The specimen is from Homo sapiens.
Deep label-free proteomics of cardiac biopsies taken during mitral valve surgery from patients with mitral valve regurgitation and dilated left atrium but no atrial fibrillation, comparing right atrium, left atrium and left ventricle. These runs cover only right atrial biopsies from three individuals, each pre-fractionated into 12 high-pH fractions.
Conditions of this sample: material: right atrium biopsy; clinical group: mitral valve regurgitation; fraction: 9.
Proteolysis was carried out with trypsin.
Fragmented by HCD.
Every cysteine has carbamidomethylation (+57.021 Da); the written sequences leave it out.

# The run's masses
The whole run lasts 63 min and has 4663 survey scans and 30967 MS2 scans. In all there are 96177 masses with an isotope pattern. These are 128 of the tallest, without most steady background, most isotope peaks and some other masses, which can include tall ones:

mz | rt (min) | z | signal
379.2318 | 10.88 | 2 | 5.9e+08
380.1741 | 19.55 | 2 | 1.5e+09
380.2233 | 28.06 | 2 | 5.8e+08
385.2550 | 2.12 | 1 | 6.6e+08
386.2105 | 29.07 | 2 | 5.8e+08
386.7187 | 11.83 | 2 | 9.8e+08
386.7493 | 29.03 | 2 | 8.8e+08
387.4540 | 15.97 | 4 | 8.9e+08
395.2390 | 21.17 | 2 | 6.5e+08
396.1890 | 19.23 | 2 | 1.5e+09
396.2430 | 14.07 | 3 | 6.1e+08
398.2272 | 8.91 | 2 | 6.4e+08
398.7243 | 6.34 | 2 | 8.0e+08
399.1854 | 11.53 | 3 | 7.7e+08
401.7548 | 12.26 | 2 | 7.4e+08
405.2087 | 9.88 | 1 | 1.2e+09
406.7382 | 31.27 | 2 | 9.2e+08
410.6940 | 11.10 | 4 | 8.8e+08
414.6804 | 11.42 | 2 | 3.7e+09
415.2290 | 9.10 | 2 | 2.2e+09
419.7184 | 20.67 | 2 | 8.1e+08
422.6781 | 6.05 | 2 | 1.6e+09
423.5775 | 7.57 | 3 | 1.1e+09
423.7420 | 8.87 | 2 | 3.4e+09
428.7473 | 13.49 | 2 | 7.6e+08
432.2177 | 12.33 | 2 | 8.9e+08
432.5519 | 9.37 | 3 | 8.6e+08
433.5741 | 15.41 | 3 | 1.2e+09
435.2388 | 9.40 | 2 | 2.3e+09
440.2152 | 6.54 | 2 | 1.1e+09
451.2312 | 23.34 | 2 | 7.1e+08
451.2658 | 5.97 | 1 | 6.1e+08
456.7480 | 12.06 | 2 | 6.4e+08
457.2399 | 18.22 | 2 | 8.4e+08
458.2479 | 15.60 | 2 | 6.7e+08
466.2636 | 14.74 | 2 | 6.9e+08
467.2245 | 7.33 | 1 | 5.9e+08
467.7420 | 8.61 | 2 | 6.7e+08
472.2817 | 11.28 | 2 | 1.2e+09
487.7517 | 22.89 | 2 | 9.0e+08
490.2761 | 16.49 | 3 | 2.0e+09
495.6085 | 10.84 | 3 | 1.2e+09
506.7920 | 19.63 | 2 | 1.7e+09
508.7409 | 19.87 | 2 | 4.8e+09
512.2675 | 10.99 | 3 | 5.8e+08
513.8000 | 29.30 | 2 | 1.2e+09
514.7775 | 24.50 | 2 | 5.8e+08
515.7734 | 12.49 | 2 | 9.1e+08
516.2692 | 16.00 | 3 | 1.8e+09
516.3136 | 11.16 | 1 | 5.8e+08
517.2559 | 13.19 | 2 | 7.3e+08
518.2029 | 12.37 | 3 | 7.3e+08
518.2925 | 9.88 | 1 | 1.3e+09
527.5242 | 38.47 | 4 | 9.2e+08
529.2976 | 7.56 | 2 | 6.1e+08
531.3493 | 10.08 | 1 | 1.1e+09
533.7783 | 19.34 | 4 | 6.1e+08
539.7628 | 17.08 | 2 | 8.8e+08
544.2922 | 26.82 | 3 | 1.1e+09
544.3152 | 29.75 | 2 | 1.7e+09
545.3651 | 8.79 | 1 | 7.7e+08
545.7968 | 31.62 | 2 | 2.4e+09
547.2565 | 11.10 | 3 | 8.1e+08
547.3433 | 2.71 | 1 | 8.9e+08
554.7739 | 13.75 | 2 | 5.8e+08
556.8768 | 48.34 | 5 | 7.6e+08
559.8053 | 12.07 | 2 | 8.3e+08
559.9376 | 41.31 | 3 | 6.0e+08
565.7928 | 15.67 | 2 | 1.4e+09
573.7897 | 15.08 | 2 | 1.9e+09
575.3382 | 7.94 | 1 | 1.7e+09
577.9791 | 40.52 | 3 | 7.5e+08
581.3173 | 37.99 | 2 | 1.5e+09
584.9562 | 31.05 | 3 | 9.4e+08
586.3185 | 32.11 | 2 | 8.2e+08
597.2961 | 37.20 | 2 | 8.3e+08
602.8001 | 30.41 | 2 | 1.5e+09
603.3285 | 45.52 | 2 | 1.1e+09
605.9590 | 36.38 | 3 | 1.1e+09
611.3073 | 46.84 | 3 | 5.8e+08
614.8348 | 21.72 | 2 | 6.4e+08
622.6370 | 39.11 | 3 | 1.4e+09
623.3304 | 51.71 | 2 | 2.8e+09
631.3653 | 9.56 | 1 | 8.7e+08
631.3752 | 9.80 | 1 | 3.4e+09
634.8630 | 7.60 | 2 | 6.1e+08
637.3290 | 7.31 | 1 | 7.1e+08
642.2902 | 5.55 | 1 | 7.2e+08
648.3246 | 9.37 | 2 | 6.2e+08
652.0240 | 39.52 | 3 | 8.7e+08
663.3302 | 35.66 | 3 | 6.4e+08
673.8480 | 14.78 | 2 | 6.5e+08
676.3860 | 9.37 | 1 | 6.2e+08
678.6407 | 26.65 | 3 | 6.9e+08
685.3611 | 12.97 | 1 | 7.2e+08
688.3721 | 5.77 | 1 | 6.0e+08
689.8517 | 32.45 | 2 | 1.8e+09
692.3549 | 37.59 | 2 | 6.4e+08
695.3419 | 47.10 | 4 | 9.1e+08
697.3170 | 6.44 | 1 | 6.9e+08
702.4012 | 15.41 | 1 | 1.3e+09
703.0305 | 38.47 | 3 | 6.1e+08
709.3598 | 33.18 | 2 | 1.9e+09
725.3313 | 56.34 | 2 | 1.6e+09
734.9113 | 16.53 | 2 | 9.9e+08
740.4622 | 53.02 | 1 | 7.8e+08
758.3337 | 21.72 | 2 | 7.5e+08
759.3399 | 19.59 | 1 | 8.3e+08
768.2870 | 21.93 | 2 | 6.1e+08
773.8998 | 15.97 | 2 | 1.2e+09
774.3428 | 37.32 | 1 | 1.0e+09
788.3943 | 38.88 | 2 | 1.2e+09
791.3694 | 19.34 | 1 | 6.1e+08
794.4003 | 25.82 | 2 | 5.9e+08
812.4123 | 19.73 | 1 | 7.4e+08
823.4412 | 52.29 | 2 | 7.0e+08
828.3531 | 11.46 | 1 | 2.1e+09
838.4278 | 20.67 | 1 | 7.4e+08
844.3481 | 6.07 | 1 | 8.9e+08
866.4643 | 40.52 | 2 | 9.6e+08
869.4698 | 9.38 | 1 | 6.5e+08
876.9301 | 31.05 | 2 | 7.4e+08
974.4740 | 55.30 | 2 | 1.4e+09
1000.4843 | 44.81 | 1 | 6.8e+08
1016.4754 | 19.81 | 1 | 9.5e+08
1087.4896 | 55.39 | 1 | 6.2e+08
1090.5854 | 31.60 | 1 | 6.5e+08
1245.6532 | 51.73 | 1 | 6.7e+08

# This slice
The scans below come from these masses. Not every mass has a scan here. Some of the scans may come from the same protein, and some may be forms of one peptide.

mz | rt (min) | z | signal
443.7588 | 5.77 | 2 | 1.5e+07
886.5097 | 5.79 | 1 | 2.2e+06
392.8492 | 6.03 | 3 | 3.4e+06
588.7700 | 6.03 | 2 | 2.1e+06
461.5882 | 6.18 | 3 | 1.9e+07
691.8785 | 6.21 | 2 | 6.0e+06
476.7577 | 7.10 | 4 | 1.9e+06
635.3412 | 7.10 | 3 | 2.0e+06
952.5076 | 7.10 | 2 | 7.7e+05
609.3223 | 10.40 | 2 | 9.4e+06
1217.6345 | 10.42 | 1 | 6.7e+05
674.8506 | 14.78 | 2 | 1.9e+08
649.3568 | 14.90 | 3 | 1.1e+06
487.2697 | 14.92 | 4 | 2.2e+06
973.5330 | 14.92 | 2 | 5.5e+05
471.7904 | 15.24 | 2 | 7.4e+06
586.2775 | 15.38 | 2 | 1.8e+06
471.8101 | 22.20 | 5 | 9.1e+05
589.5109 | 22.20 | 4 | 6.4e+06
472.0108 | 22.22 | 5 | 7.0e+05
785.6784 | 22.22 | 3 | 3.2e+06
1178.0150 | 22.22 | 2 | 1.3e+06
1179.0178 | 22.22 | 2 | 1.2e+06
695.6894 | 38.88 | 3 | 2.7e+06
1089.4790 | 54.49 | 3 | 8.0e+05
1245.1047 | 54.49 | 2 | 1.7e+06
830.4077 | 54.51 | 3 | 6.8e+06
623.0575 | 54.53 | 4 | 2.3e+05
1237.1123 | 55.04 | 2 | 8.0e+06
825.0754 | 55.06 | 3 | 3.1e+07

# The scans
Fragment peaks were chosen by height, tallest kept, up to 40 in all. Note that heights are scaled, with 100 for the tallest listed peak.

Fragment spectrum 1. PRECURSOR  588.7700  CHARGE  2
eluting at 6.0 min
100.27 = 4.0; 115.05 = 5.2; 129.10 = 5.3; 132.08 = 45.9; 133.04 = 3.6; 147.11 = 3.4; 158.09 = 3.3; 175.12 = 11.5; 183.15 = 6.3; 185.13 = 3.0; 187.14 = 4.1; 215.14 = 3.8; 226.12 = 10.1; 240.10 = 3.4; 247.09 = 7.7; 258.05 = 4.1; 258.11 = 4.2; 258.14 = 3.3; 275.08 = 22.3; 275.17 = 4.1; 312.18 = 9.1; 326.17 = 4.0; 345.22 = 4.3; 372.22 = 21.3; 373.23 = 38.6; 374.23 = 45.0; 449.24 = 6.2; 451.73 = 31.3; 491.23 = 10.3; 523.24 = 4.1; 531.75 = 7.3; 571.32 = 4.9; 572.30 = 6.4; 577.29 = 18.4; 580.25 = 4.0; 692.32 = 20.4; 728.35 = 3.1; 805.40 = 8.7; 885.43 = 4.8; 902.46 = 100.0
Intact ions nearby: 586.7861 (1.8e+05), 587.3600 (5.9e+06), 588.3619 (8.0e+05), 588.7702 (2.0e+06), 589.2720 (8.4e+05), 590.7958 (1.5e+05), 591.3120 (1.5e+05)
Peak assignments: 175.12 (y1), 312.18 (y2), 449.24 (y3), 577.29 (y4), 692.32 (y5), 805.40 (y6), 902.46 (y7), 451.73 (y7^2), 531.75 (y8^2), 275.08 (b2), 158.09 (y1-NH3), 885.43 (y7-NH3), 523.24 (y8-NH3^2), 258.05 (b2-NH3), 247.09 (a2), 580.25 (precursor-NH3^2), 326.17 (int(PID)), 728.35 (int(PIDQHH)), 133.04 (immonium C(cam))
ID: NCPIDQHHR
Match confidence: confident, 99%
Source protein: COUP transcription factor 2 (NR2F2, P24468) (or a close relative)

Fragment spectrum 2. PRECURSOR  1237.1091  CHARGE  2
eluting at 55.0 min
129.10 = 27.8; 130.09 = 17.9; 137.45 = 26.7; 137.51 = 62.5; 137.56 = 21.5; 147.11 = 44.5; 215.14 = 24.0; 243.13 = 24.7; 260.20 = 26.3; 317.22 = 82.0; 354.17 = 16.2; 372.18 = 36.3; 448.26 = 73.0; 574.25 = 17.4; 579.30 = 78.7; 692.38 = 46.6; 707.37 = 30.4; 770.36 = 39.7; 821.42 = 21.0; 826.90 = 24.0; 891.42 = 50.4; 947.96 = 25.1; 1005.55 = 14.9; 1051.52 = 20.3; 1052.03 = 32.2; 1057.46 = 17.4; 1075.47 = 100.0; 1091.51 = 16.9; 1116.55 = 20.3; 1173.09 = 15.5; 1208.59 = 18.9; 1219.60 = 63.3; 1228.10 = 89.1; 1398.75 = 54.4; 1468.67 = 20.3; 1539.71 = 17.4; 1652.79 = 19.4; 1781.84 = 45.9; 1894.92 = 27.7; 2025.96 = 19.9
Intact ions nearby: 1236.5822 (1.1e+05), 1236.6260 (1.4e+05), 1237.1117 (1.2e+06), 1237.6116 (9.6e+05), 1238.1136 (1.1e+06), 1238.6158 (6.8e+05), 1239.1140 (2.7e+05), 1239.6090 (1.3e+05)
Peak assignments: 147.11 (y1), 260.20 (y2), 317.22 (y3), 448.26 (y4), 579.30 (y5), 692.38 (y6), 821.42 (y7), 1005.55 (y9), 1398.75 (y13), 1051.52 (y19^2), 243.13 (b2), 372.18 (b3), 574.25 (b5), 1075.47 (b9), 1468.67 (b13), 1539.71 (b14), 770.36 (b14^2), 1652.79 (b15), 826.90 (b15^2), 1781.84 (b16), 891.42 (b16^2), 1894.92 (b17), 947.96 (b17^2), 2025.96 (b18), 129.10 (y1-H2O), 130.09 (y1-NH3), 354.17 (b3-H2O), 1057.46 (b9-H2O), 215.14 (a2), 1228.10 (precursor-H2O^2), 1052.03 (y19^2 isotope)
ID: EIEMASEERPPAQALEIMMGLK
Match confidence: confident, 99%
Source protein: Microtubule-associated protein 4 (MAP4, P27816)

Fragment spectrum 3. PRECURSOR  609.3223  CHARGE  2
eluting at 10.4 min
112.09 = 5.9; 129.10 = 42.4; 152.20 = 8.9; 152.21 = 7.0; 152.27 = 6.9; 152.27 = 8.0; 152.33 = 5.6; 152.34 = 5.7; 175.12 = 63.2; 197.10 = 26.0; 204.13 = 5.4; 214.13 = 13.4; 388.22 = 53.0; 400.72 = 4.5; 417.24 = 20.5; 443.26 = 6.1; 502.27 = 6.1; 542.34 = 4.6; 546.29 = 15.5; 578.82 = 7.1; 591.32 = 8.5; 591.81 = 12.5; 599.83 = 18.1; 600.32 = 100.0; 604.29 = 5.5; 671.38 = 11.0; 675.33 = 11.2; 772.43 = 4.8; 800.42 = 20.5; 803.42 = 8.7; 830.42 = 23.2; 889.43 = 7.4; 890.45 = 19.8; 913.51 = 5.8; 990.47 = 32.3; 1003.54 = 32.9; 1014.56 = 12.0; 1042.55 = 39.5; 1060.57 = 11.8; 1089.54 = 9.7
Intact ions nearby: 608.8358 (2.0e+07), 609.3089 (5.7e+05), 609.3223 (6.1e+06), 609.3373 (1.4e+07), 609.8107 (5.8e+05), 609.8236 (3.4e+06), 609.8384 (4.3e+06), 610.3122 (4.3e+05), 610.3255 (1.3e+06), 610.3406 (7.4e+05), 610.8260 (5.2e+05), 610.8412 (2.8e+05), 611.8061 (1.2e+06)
Peak assignments: 204.13 (y2), 388.22 (y4), 604.29 (y6), 889.43 (y9), 990.47 (y10), 1089.54 (y11), 830.42 (b8), 129.10 (y1-H2O), 600.32 (precursor-H2O^2)
ID: KVTGEVTDPSGK
Match confidence: confident, 99%
Source protein: Oxysterol-binding protein 1 (OSBP, P22059)

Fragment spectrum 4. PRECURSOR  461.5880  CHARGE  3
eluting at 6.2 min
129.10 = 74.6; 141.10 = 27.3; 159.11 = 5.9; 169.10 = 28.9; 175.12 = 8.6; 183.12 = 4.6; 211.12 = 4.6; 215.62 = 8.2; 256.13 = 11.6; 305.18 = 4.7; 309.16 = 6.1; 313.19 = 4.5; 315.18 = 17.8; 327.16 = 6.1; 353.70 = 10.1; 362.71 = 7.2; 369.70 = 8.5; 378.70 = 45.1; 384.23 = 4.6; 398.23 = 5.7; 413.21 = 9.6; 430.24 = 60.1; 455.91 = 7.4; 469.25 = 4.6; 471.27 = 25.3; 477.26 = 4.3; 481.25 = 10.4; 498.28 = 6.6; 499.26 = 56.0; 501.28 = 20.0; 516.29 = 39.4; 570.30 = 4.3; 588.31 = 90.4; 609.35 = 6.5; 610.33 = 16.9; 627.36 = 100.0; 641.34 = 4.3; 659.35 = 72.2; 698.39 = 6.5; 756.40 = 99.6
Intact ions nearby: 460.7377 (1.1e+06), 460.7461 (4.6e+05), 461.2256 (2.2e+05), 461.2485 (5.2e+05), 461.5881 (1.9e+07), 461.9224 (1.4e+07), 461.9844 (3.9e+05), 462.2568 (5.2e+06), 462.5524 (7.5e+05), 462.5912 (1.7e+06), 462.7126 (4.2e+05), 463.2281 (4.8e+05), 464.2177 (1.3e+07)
Peak assignments: 175.12 (y1), 430.24 (y4), 215.62 (y4^2), 501.28 (y5), 588.31 (y6), 659.35 (y7), 756.40 (y8), 378.70 (y8^2), 315.18 (b3), 499.26 (b5), 627.36 (b6), 362.71 (b7^2), 398.23 (b8^2), 477.26 (b10^2), 413.21 (y4-NH3), 570.30 (y6-H2O), 641.34 (y7-H2O), 369.70 (y8-H2O^2), 211.12 (b2-NH3), 481.25 (b5-H2O), 609.35 (b6-H2O), 610.33 (b6-NH3), 305.18 (b6-H2O^2), 353.70 (b7-H2O^2), 471.27 (a5), 455.91 (precursor-NH3^3), 141.10 (int(PA-CO)), 169.10 (int(PA)), 256.13 (int(ASP)), 313.19 (int(PSK)), 327.16 (int(PASA))
ID: RASPSKPASAPASR
Match confidence: confident, 99%
Source protein: Microtubule-associated protein 4 (MAP4, P27816)

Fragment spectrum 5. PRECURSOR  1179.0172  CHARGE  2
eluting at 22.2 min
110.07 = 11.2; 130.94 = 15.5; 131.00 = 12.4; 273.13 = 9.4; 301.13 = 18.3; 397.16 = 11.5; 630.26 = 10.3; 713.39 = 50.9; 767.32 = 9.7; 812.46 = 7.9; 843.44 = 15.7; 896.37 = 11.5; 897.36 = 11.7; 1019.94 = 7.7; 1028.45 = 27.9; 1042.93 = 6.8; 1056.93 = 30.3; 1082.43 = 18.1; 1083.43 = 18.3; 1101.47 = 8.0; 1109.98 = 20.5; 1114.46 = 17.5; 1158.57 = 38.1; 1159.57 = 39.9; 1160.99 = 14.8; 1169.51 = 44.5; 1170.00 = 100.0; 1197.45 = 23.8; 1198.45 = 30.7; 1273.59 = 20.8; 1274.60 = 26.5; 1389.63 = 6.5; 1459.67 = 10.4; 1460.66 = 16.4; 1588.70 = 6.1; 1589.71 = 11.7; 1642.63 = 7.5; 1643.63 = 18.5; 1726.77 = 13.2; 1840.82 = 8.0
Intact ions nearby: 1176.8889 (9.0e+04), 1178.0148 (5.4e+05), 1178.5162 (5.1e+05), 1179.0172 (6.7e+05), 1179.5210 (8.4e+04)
Peak assignments: 713.39 (y6), 812.46 (y7), 1158.57 (y9), 1273.59 (y10), 1459.67 (y12), 1588.70 (y13), 301.13 (b2), 630.26 (b5), 767.32 (b6), 896.37 (b7), 1082.43 (b9), 1197.45 (b10), 1642.63 (b13), 397.16 (b3-H2O), 273.13 (a2), 1169.51 (precursor-NH3^2), 110.07 (immonium H), 897.36 (b7 isotope), 1083.43 (b9 isotope), 1159.57 (y9 isotope), 1170.00 (precursor-NH3^2 isotope), 1198.45 (b10 isotope), 1274.60 (y10 isotope), 1460.66 (y12 isotope), 1589.71 (y13 isotope), 1643.63 (b13 isotope)
ID: HYNTNHEADDWCVPSREPK with an M+2 precursor
Match confidence: fairly confident, 90%
Source protein: [Pyruvate dehydrogenase (acetyl-transferring)] kinase isozyme 1, mitochondrial (PDK1, Q15118)

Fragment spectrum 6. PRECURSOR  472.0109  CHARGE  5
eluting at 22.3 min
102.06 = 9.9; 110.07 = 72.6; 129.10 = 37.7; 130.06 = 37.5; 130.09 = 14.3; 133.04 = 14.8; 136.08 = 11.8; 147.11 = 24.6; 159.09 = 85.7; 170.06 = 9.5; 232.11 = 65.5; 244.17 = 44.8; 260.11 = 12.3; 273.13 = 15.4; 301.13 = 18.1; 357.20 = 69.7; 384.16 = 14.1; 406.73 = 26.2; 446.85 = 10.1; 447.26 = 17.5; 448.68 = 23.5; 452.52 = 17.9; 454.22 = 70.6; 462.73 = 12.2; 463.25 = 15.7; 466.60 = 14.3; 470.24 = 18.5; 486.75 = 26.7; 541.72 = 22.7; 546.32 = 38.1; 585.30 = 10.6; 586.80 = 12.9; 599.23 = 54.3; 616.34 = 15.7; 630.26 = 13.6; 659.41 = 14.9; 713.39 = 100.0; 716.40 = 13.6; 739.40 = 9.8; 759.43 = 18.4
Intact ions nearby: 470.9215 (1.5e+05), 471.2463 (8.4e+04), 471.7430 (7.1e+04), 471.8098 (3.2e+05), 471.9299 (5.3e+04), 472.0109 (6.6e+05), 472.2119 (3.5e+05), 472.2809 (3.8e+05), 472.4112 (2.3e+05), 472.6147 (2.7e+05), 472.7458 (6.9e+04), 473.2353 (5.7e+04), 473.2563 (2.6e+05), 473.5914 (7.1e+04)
Peak assignments: 147.11 (y1), 244.17 (y2), 616.34 (y5), 713.39 (y6), 357.20 (y6^2), 406.73 (y7^2), 486.75 (y8^2), 301.13 (b2), 630.26 (b5), 384.16 (b6^2), 448.68 (b7^2), 541.72 (b9^2), 599.23 (b10^2), 129.10 (y1-H2O), 130.09 (y1-NH3), 273.13 (a2), 232.11 (int(CV-CO)), 260.11 (int(CV)), 470.24 (int(PSRE)), 102.06 (immonium E), 110.07 (immonium H), 133.04 (immonium C(cam)), 136.08 (immonium Y), 159.09 (immonium W)
ID: HYNTNHEADDWCVPSREPK with an M+1 precursor
Match confidence: confident, 99%
Source protein: [Pyruvate dehydrogenase (acetyl-transferring)] kinase isozyme 1, mitochondrial (PDK1, Q15118)

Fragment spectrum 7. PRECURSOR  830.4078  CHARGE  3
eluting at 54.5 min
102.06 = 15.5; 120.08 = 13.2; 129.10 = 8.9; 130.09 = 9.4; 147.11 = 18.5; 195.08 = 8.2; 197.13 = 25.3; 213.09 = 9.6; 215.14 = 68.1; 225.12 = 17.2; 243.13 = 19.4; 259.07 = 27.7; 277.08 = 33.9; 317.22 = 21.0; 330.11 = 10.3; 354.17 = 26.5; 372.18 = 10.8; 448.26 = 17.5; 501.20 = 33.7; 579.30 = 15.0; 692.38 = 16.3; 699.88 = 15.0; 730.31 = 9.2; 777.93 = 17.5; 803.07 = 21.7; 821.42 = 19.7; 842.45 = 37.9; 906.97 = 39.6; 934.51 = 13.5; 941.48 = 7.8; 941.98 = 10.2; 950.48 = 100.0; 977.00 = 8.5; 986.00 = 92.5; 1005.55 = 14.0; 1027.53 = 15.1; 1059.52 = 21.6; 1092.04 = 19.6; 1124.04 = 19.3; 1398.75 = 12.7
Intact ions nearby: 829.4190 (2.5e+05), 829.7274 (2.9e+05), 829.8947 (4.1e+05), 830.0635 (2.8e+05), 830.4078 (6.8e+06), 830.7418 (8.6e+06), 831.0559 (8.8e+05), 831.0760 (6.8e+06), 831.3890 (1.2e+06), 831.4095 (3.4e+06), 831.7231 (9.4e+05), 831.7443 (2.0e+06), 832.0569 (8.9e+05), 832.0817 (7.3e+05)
Relative to scan 2, the neutral mass is about 16.00 Da heavier. Shared peaks include that scan's y1, y3, y4, y5, y6, y7, y9 and y13. Shifted by that mass, divided by the ion's charge: that scan's y19^2 to 1059.52.
Peak assignments: 147.11 (y1), 317.22 (y3), 448.26 (y4), 579.30 (y5), 692.38 (y6), 821.42 (y7), 934.51 (y8), 1005.55 (y9), 1398.75 (y13), 699.88 (y13^2), 777.93 (y14^2), 842.45 (y15^2), 906.97 (y16^2), 950.48 (y17^2), 986.00 (y18^2), 1059.52 (y19^2), 1124.04 (y20^2), 243.13 (b2), 372.18 (b3), 129.10 (y1-H2O), 130.09 (y1-NH3), 941.48 (y17-H2O^2), 941.98 (y17-NH3^2), 977.00 (y18-H2O^2), 1027.53 (y19-CH4SO^2), 1092.04 (y20-CH4SO^2), 225.12 (b2-H2O), 354.17 (b3-H2O), 501.20 (b4-H2O), 102.06 (a1), 215.14 (a2), 259.07 (int(EM(+15.99)-H2O)), 277.08 (int(EM(+15.99)))
ID: EIEM(+15.99)ASEERPPAQALEIMMGLK
Match confidence: confident, 99%
Source protein: Microtubule-associated protein 4 (MAP4, P27816)

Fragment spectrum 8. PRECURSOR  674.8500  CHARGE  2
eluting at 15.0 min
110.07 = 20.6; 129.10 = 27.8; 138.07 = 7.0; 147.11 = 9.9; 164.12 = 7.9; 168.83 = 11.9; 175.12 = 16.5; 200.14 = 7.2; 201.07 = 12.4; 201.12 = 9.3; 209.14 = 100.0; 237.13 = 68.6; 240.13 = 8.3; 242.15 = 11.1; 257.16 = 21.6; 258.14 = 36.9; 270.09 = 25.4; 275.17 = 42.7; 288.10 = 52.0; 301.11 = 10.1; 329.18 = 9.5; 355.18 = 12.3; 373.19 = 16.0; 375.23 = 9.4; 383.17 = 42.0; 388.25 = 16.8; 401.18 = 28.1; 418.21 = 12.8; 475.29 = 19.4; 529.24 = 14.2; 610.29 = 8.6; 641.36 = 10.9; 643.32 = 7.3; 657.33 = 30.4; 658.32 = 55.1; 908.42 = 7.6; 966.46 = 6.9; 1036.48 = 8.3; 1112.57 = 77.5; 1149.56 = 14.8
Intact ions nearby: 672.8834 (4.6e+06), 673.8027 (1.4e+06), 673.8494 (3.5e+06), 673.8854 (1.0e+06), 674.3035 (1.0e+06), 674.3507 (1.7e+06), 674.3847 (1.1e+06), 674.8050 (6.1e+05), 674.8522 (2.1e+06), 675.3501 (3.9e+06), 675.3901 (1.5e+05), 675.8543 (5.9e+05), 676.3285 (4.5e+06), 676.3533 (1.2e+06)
Peak assignments: -
ID: none found

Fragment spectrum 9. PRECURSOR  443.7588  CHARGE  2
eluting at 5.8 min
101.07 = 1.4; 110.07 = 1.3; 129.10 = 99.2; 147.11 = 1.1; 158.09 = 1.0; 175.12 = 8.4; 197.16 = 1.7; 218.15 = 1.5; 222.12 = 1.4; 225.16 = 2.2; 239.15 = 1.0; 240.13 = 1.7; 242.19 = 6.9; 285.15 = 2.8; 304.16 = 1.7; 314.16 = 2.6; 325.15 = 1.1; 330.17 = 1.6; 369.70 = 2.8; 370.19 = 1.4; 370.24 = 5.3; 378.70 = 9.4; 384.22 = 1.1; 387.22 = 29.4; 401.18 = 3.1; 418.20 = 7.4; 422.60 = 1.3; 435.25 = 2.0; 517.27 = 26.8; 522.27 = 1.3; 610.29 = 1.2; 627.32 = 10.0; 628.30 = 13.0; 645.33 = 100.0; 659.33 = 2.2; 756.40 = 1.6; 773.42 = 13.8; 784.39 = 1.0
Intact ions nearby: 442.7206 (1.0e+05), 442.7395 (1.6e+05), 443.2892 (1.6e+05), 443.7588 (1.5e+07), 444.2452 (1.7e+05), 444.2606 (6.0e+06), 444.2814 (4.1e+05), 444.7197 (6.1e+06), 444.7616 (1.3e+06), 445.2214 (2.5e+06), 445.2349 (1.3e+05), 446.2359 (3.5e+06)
Peak assignments: 175.12 (y1), 304.16 (y2), 418.20 (y3), 517.27 (y4), 645.33 (y5), 773.42 (y6), 387.22 (y6^2), 242.19 (b2), 370.24 (b3), 158.09 (y1-NH3), 401.18 (y3-NH3), 627.32 (y5-H2O), 628.30 (y5-NH3), 314.16 (y5-H2O^2), 756.40 (y6-NH3), 378.70 (y6-NH3^2), 225.16 (b2-NH3), 435.25 (precursor-NH3^2), 101.07 (immonium Q)
ID: IKQVNER
Match confidence: confident, 99%
Source protein: Oxysterol-binding protein 1 (OSBP, P22059)

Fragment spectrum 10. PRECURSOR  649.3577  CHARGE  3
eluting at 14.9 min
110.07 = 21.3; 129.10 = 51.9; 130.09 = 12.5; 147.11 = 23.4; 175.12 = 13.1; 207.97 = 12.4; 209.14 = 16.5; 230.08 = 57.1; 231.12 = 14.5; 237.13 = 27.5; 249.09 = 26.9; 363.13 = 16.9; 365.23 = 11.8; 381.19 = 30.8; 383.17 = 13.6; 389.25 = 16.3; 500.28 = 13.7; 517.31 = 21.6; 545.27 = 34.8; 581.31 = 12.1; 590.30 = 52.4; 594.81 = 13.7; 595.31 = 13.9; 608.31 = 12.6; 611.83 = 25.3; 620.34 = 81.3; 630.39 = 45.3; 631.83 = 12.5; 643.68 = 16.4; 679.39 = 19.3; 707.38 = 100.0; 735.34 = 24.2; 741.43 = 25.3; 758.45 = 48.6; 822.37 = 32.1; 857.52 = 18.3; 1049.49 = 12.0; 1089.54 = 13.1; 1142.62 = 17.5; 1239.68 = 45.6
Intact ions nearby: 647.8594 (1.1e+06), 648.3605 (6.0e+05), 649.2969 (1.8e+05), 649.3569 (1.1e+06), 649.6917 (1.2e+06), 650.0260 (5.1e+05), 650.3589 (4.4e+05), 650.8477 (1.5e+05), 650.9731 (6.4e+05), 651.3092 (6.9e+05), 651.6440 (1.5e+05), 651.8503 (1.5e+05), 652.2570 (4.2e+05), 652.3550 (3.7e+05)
Peak assignments: 147.11 (y1), 389.25 (y3), 517.31 (y4), 630.39 (y5), 758.45 (y6), 857.52 (y7), 1142.62 (y11), 1239.68 (y12), 620.34 (y12^2), 230.08 (b2), 608.31 (b5), 707.38 (b6), 1089.54 (b11), 545.27 (b11^2), 594.81 (b12^2), 129.10 (y1-H2O), 130.09 (y1-NH3), 500.28 (y4-NH3), 741.43 (y6-NH3), 611.83 (y12-NH3^2), 590.30 (b5-H2O), 679.39 (a6), 643.68 (precursor-NH3^3), 209.14 (int(HV-CO)), 237.13 (int(HV)), 365.23 (int(KHV)), 383.17 (int(PGGGN)), 110.07 (immonium H), 595.31 (b12^2 isotope)
ID: DNIKHVPGGGNVQIQNKK
Match confidence: confident, 99%
Source protein: Microtubule-associated protein 4 (MAP4, P27816)

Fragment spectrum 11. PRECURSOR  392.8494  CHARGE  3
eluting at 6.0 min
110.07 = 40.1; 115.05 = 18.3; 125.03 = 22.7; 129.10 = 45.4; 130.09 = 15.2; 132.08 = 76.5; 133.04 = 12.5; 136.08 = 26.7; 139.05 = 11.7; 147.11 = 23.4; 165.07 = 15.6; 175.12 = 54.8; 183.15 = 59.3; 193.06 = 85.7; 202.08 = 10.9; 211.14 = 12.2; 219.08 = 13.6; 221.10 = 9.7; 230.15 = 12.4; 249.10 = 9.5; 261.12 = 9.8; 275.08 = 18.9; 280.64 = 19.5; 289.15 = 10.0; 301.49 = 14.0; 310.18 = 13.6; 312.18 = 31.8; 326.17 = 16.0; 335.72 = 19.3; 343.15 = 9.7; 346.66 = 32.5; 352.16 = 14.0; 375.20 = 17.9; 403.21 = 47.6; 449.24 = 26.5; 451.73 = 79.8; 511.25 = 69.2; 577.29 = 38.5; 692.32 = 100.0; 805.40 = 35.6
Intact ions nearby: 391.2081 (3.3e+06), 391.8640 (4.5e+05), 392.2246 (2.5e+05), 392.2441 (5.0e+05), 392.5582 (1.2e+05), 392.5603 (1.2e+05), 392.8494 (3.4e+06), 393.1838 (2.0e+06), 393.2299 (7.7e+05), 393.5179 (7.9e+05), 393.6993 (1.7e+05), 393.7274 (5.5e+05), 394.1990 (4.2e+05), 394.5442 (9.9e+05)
Same neutral mass as scan 1, at another charge and at about the same time. Shared peaks include scan 1's b2, y1, y2, y3, y4, y5, y6 and y7^2.
Peak assignments: 175.12 (y1), 312.18 (y2), 449.24 (y3), 577.29 (y4), 289.15 (y4^2), 692.32 (y5), 346.66 (y5^2), 805.40 (y6), 403.21 (y6^2), 451.73 (y7^2), 301.49 (y7^3), 275.08 (b2), 280.64 (y4-NH3^2), 183.15 (int(PI-CO)), 211.14 (int(PI)), 326.17 (int(PID)), 110.07 (immonium H), 133.04 (immonium C(cam))
ID: NCPIDQHHR
Match confidence: confident, 99%
Source protein: COUP transcription factor 2 (NR2F2, P24468) (or a close relative)

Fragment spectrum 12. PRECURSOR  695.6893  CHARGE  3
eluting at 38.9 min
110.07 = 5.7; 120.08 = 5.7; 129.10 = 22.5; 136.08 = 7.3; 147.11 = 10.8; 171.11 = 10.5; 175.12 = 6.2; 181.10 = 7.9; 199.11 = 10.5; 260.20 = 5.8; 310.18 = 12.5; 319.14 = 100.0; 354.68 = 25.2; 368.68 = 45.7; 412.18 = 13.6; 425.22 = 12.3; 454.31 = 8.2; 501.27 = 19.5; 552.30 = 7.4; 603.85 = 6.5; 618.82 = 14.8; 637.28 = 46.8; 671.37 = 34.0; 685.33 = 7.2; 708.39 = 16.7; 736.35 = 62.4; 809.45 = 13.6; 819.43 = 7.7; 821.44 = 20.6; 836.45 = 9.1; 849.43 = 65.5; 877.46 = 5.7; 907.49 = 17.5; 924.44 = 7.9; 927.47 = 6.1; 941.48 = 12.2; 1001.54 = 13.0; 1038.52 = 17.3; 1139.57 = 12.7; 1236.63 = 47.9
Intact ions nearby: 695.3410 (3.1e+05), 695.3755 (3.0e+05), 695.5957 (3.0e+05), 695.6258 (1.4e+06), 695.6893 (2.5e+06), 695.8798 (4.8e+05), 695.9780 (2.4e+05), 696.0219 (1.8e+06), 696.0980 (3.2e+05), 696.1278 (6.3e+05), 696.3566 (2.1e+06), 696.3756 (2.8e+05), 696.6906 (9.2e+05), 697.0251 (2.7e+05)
Peak assignments: 147.11 (y1), 310.18 (y2), 552.30 (y4), 708.39 (y6), 836.45 (y7), 907.49 (y8), 1038.52 (y9), 1139.57 (y10), 1236.63 (y11), 618.82 (y11^2), 637.28 (b5), 319.14 (b5^2), 736.35 (b6), 368.68 (b6^2), 849.43 (b7), 425.22 (b7^2), 129.10 (y1-H2O), 819.43 (y7-NH3), 821.44 (a7), 171.11 (int(PT-CO)), 181.10 (int(PT-H2O)), 199.11 (int(PT)), 110.07 (immonium H), 136.08 (immonium Y)
ID: NRHNDVIPTMAQGVIEYK
Match confidence: confident, 99%
Source protein: [Pyruvate dehydrogenase (acetyl-transferring)] kinase isozyme 1, mitochondrial (PDK1, Q15118)

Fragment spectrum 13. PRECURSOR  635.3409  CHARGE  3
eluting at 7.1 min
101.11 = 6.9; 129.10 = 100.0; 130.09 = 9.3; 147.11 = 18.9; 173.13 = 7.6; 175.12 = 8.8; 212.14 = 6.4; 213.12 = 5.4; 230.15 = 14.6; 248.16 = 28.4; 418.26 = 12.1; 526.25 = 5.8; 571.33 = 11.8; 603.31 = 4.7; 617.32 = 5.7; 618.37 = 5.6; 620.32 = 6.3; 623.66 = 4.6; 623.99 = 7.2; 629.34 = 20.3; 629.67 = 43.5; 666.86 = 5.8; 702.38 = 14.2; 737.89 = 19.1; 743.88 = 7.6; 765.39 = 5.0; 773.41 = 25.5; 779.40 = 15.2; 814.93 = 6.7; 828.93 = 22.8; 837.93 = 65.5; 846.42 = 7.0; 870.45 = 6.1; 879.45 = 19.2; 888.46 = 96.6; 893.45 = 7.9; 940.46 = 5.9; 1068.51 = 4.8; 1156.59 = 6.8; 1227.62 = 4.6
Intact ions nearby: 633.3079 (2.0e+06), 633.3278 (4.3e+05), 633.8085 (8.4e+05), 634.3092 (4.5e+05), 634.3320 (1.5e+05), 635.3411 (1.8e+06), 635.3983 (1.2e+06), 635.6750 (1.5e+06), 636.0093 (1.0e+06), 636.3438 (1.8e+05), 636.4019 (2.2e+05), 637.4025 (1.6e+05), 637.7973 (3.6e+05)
Peak assignments: 147.11 (y1), 248.16 (y2), 418.26 (y4), 620.32 (y6), 846.42 (y8), 666.86 (y12^2), 702.38 (y13^2), 737.89 (y14^2), 773.41 (y15^2), 837.93 (y16^2), 888.46 (y17^2), 230.15 (b2), 743.88 (b14^2), 779.40 (b15^2), 828.93 (b16^2), 879.45 (b17^2), 129.10 (y1-H2O), 130.09 (y1-NH3), 212.14 (b2-H2O), 213.12 (b2-NH3), 870.45 (b17-H2O^2), 101.11 (a1), 629.34 (precursor-H2O^3), 629.67 (precursor-NH3^3)
ID: KTEAAATTRKPESN(+0.98)AVTK
Match confidence: confident, 98%
Source protein: Microtubule-associated protein 4 (MAP4, P27816)

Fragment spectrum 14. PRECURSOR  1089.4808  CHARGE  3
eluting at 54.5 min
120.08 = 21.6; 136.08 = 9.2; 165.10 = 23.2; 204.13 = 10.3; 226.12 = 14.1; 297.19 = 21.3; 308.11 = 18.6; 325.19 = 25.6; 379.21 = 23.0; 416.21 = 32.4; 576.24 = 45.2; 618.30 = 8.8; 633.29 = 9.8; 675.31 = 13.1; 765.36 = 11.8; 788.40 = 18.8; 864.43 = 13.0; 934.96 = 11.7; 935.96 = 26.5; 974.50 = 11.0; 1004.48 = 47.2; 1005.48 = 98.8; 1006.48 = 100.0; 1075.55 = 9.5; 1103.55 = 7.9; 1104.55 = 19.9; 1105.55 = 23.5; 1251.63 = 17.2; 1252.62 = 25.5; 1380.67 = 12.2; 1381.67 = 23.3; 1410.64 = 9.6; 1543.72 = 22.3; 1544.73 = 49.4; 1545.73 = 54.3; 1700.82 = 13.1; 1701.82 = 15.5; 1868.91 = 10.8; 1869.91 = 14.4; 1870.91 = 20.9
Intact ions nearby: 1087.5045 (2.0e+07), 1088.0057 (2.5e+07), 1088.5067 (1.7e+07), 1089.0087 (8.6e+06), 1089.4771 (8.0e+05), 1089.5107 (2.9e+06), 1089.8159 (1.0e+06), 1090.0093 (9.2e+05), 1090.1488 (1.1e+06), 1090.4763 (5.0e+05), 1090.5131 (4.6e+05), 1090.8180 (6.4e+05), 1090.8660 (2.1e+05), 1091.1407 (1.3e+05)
Peak assignments: 204.13 (y2), 416.21 (y4), 576.24 (y5), 675.31 (y6), 788.40 (y7), 974.50 (y9), 1075.55 (y10), 1410.64 (y13), 136.08 (immonium Y)
ID: NYDGDVQSDSVAQGYGSLGMM(+15.99)TSVLVCPDGK
Match confidence: tentative, 50%
Close rivals: NYDGDVQSDSVAQGYGSLGM(+15.99)MTSVLVCPDGK [tentative, 40%]
Source protein: Isocitrate dehydrogenase [NADP] cytoplasmic (IDH1, O75874)

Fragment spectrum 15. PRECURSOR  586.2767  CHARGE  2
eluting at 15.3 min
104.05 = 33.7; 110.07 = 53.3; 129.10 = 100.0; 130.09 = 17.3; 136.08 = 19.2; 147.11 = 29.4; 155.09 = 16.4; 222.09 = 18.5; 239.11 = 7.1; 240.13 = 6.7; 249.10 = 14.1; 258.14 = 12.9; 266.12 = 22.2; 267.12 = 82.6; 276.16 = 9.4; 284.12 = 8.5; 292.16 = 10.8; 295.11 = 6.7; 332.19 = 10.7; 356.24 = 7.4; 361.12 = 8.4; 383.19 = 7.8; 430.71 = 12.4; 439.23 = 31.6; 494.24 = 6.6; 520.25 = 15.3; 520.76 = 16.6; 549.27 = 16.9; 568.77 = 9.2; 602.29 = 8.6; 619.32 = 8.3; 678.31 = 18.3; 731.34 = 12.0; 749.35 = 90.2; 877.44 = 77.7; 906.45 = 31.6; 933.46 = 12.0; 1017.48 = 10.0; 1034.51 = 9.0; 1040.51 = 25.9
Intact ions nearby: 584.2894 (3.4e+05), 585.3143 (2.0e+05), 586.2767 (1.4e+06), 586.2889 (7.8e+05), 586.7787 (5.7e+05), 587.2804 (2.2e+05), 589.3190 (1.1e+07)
Peak assignments: 147.11 (y1), 276.16 (y2), 549.27 (y4), 678.31 (y5), 749.35 (y6), 877.44 (y7), 439.23 (y7^2), 1040.51 (y8), 520.76 (y8^2), 295.11 (b2), 494.24 (b4), 129.10 (y1-H2O), 130.09 (y1-NH3), 258.14 (y2-H2O), 731.34 (y6-H2O), 430.71 (y7-NH3^2), 239.11 (b4-NH3^2), 267.12 (a2), 292.16 (int(YK)), 361.12 (int(AEC)), 104.05 (immonium M), 136.08 (immonium Y)
ID: MYKAECLEK
Match confidence: confident, 99%
Source protein: Serine/threonine-protein phosphatase 2A activator (PTPA, Q15257)

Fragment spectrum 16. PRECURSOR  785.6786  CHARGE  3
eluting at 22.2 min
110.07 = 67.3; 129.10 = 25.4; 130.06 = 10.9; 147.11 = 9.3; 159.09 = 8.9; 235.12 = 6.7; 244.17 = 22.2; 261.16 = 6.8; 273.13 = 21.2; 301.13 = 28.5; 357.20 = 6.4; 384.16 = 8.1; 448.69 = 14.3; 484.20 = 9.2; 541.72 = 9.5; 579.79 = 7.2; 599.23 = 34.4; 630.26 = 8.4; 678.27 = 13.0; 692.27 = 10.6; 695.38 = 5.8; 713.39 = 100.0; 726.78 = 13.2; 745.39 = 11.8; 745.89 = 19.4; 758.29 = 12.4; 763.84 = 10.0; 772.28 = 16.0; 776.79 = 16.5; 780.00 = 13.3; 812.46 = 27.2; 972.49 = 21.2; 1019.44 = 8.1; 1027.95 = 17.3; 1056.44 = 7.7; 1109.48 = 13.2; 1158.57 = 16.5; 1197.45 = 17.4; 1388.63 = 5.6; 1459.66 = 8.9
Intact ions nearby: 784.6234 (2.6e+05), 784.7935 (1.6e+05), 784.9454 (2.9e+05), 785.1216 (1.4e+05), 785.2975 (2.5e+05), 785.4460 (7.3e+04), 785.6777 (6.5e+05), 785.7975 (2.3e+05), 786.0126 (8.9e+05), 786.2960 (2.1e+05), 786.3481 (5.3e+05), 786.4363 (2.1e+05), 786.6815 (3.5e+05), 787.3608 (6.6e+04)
Peak assignments: 147.11 (y1), 244.17 (y2), 713.39 (y6), 357.20 (y6^2), 812.46 (y7), 972.49 (y8), 1158.57 (y9), 579.79 (y9^2), 1388.63 (y11), 1459.66 (y12), 1027.95 (y17^2), 1109.48 (y18^2), 301.13 (b2), 630.26 (b5), 384.16 (b6^2), 448.69 (b7^2), 484.20 (b8^2), 541.72 (b9^2), 1197.45 (b10), 599.23 (b10^2), 692.27 (b11^2), 772.28 (b12^2), 1056.44 (b17^2), 129.10 (y1-H2O), 695.38 (y6-H2O), 1019.44 (y17-NH3^2), 273.13 (a2), 780.00 (precursor-NH3^3), 110.07 (immonium H), 159.09 (immonium W)
ID: HYNTNHEADDWCVPSREPK
Match confidence: confident, 99%
Source protein: [Pyruvate dehydrogenase (acetyl-transferring)] kinase isozyme 1, mitochondrial (PDK1, Q15118)

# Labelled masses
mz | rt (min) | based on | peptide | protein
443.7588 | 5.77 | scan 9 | IKQVNER | OSBP
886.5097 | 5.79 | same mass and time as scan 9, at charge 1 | IKQVNER | OSBP
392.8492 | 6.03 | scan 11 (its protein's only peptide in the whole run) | NCPIDQHHR | NR2F2 (or a close relative) (rests on one peptide)
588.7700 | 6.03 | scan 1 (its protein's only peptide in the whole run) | NCPIDQHHR | NR2F2 (or a close relative) (rests on one peptide)
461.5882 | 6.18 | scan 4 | RASPSKPASAPASR | MAP4
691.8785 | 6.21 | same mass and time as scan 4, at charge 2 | RASPSKPASAPASR | MAP4
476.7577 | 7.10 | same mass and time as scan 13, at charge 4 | KTEAAATTRKPESN(+0.98)AVTK | MAP4
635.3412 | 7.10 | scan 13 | KTEAAATTRKPESN(+0.98)AVTK | MAP4
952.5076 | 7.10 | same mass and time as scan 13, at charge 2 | KTEAAATTRKPESN(+0.98)AVTK | MAP4
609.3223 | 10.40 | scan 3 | KVTGEVTDPSGK | OSBP
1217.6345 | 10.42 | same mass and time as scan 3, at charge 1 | KVTGEVTDPSGK | OSBP
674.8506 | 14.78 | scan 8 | unlabelled | -
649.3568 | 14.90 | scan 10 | DNIKHVPGGGNVQIQNKK | MAP4
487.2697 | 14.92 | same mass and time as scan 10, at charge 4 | DNIKHVPGGGNVQIQNKK | MAP4
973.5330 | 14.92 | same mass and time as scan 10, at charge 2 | DNIKHVPGGGNVQIQNKK | MAP4
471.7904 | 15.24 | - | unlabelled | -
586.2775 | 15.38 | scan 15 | MYKAECLEK | PTPA
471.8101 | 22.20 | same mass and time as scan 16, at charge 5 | HYNTNHEADDWCVPSREPK | PDK1
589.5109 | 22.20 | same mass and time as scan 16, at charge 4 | HYNTNHEADDWCVPSREPK | PDK1
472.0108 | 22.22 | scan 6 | HYNTNHEADDWCVPSREPK with an M+1 precursor | PDK1
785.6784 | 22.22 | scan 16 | HYNTNHEADDWCVPSREPK | PDK1
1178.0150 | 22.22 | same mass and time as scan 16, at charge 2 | HYNTNHEADDWCVPSREPK | PDK1
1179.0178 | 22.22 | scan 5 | HYNTNHEADDWCVPSREPK with an M+2 precursor | PDK1
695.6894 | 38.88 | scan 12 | NRHNDVIPTMAQGVIEYK | PDK1
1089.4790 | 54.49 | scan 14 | NYDGDVQSDSVAQGYGSLGMM(+15.99)TSVLVCPDGK (site uncertain) | IDH1
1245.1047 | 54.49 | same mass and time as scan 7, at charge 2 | EIEM(+15.99)ASEERPPAQALEIMMGLK | MAP4
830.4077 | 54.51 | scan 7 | EIEM(+15.99)ASEERPPAQALEIMMGLK | MAP4
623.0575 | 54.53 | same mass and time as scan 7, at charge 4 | EIEM(+15.99)ASEERPPAQALEIMMGLK | MAP4
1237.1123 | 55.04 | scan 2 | EIEMASEERPPAQALEIMMGLK | MAP4
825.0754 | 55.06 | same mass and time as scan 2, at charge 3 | EIEMASEERPPAQALEIMMGLK | MAP4

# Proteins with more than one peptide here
- Scans 2, 4, 7, 10 and 13: 4 peptides of Microtubule-associated protein 4 (MAP4, P27816). These scans cover residues 225-246, 785-798, 959-976 and 1012-1029 of its 1152 residues.
- Scans 3 and 9: 2 peptides of Oxysterol-binding protein 1 (OSBP, P22059). These scans cover residues 255-261 and 626-637 of its 807 residues.
- Scans 5, 6, 12 and 16: 2 peptides of [Pyruvate dehydrogenase (acetyl-transferring)] kinase isozyme 1, mitochondrial (PDK1, Q15118). These scans cover residues 147-164 and 410-428 of its 436 residues.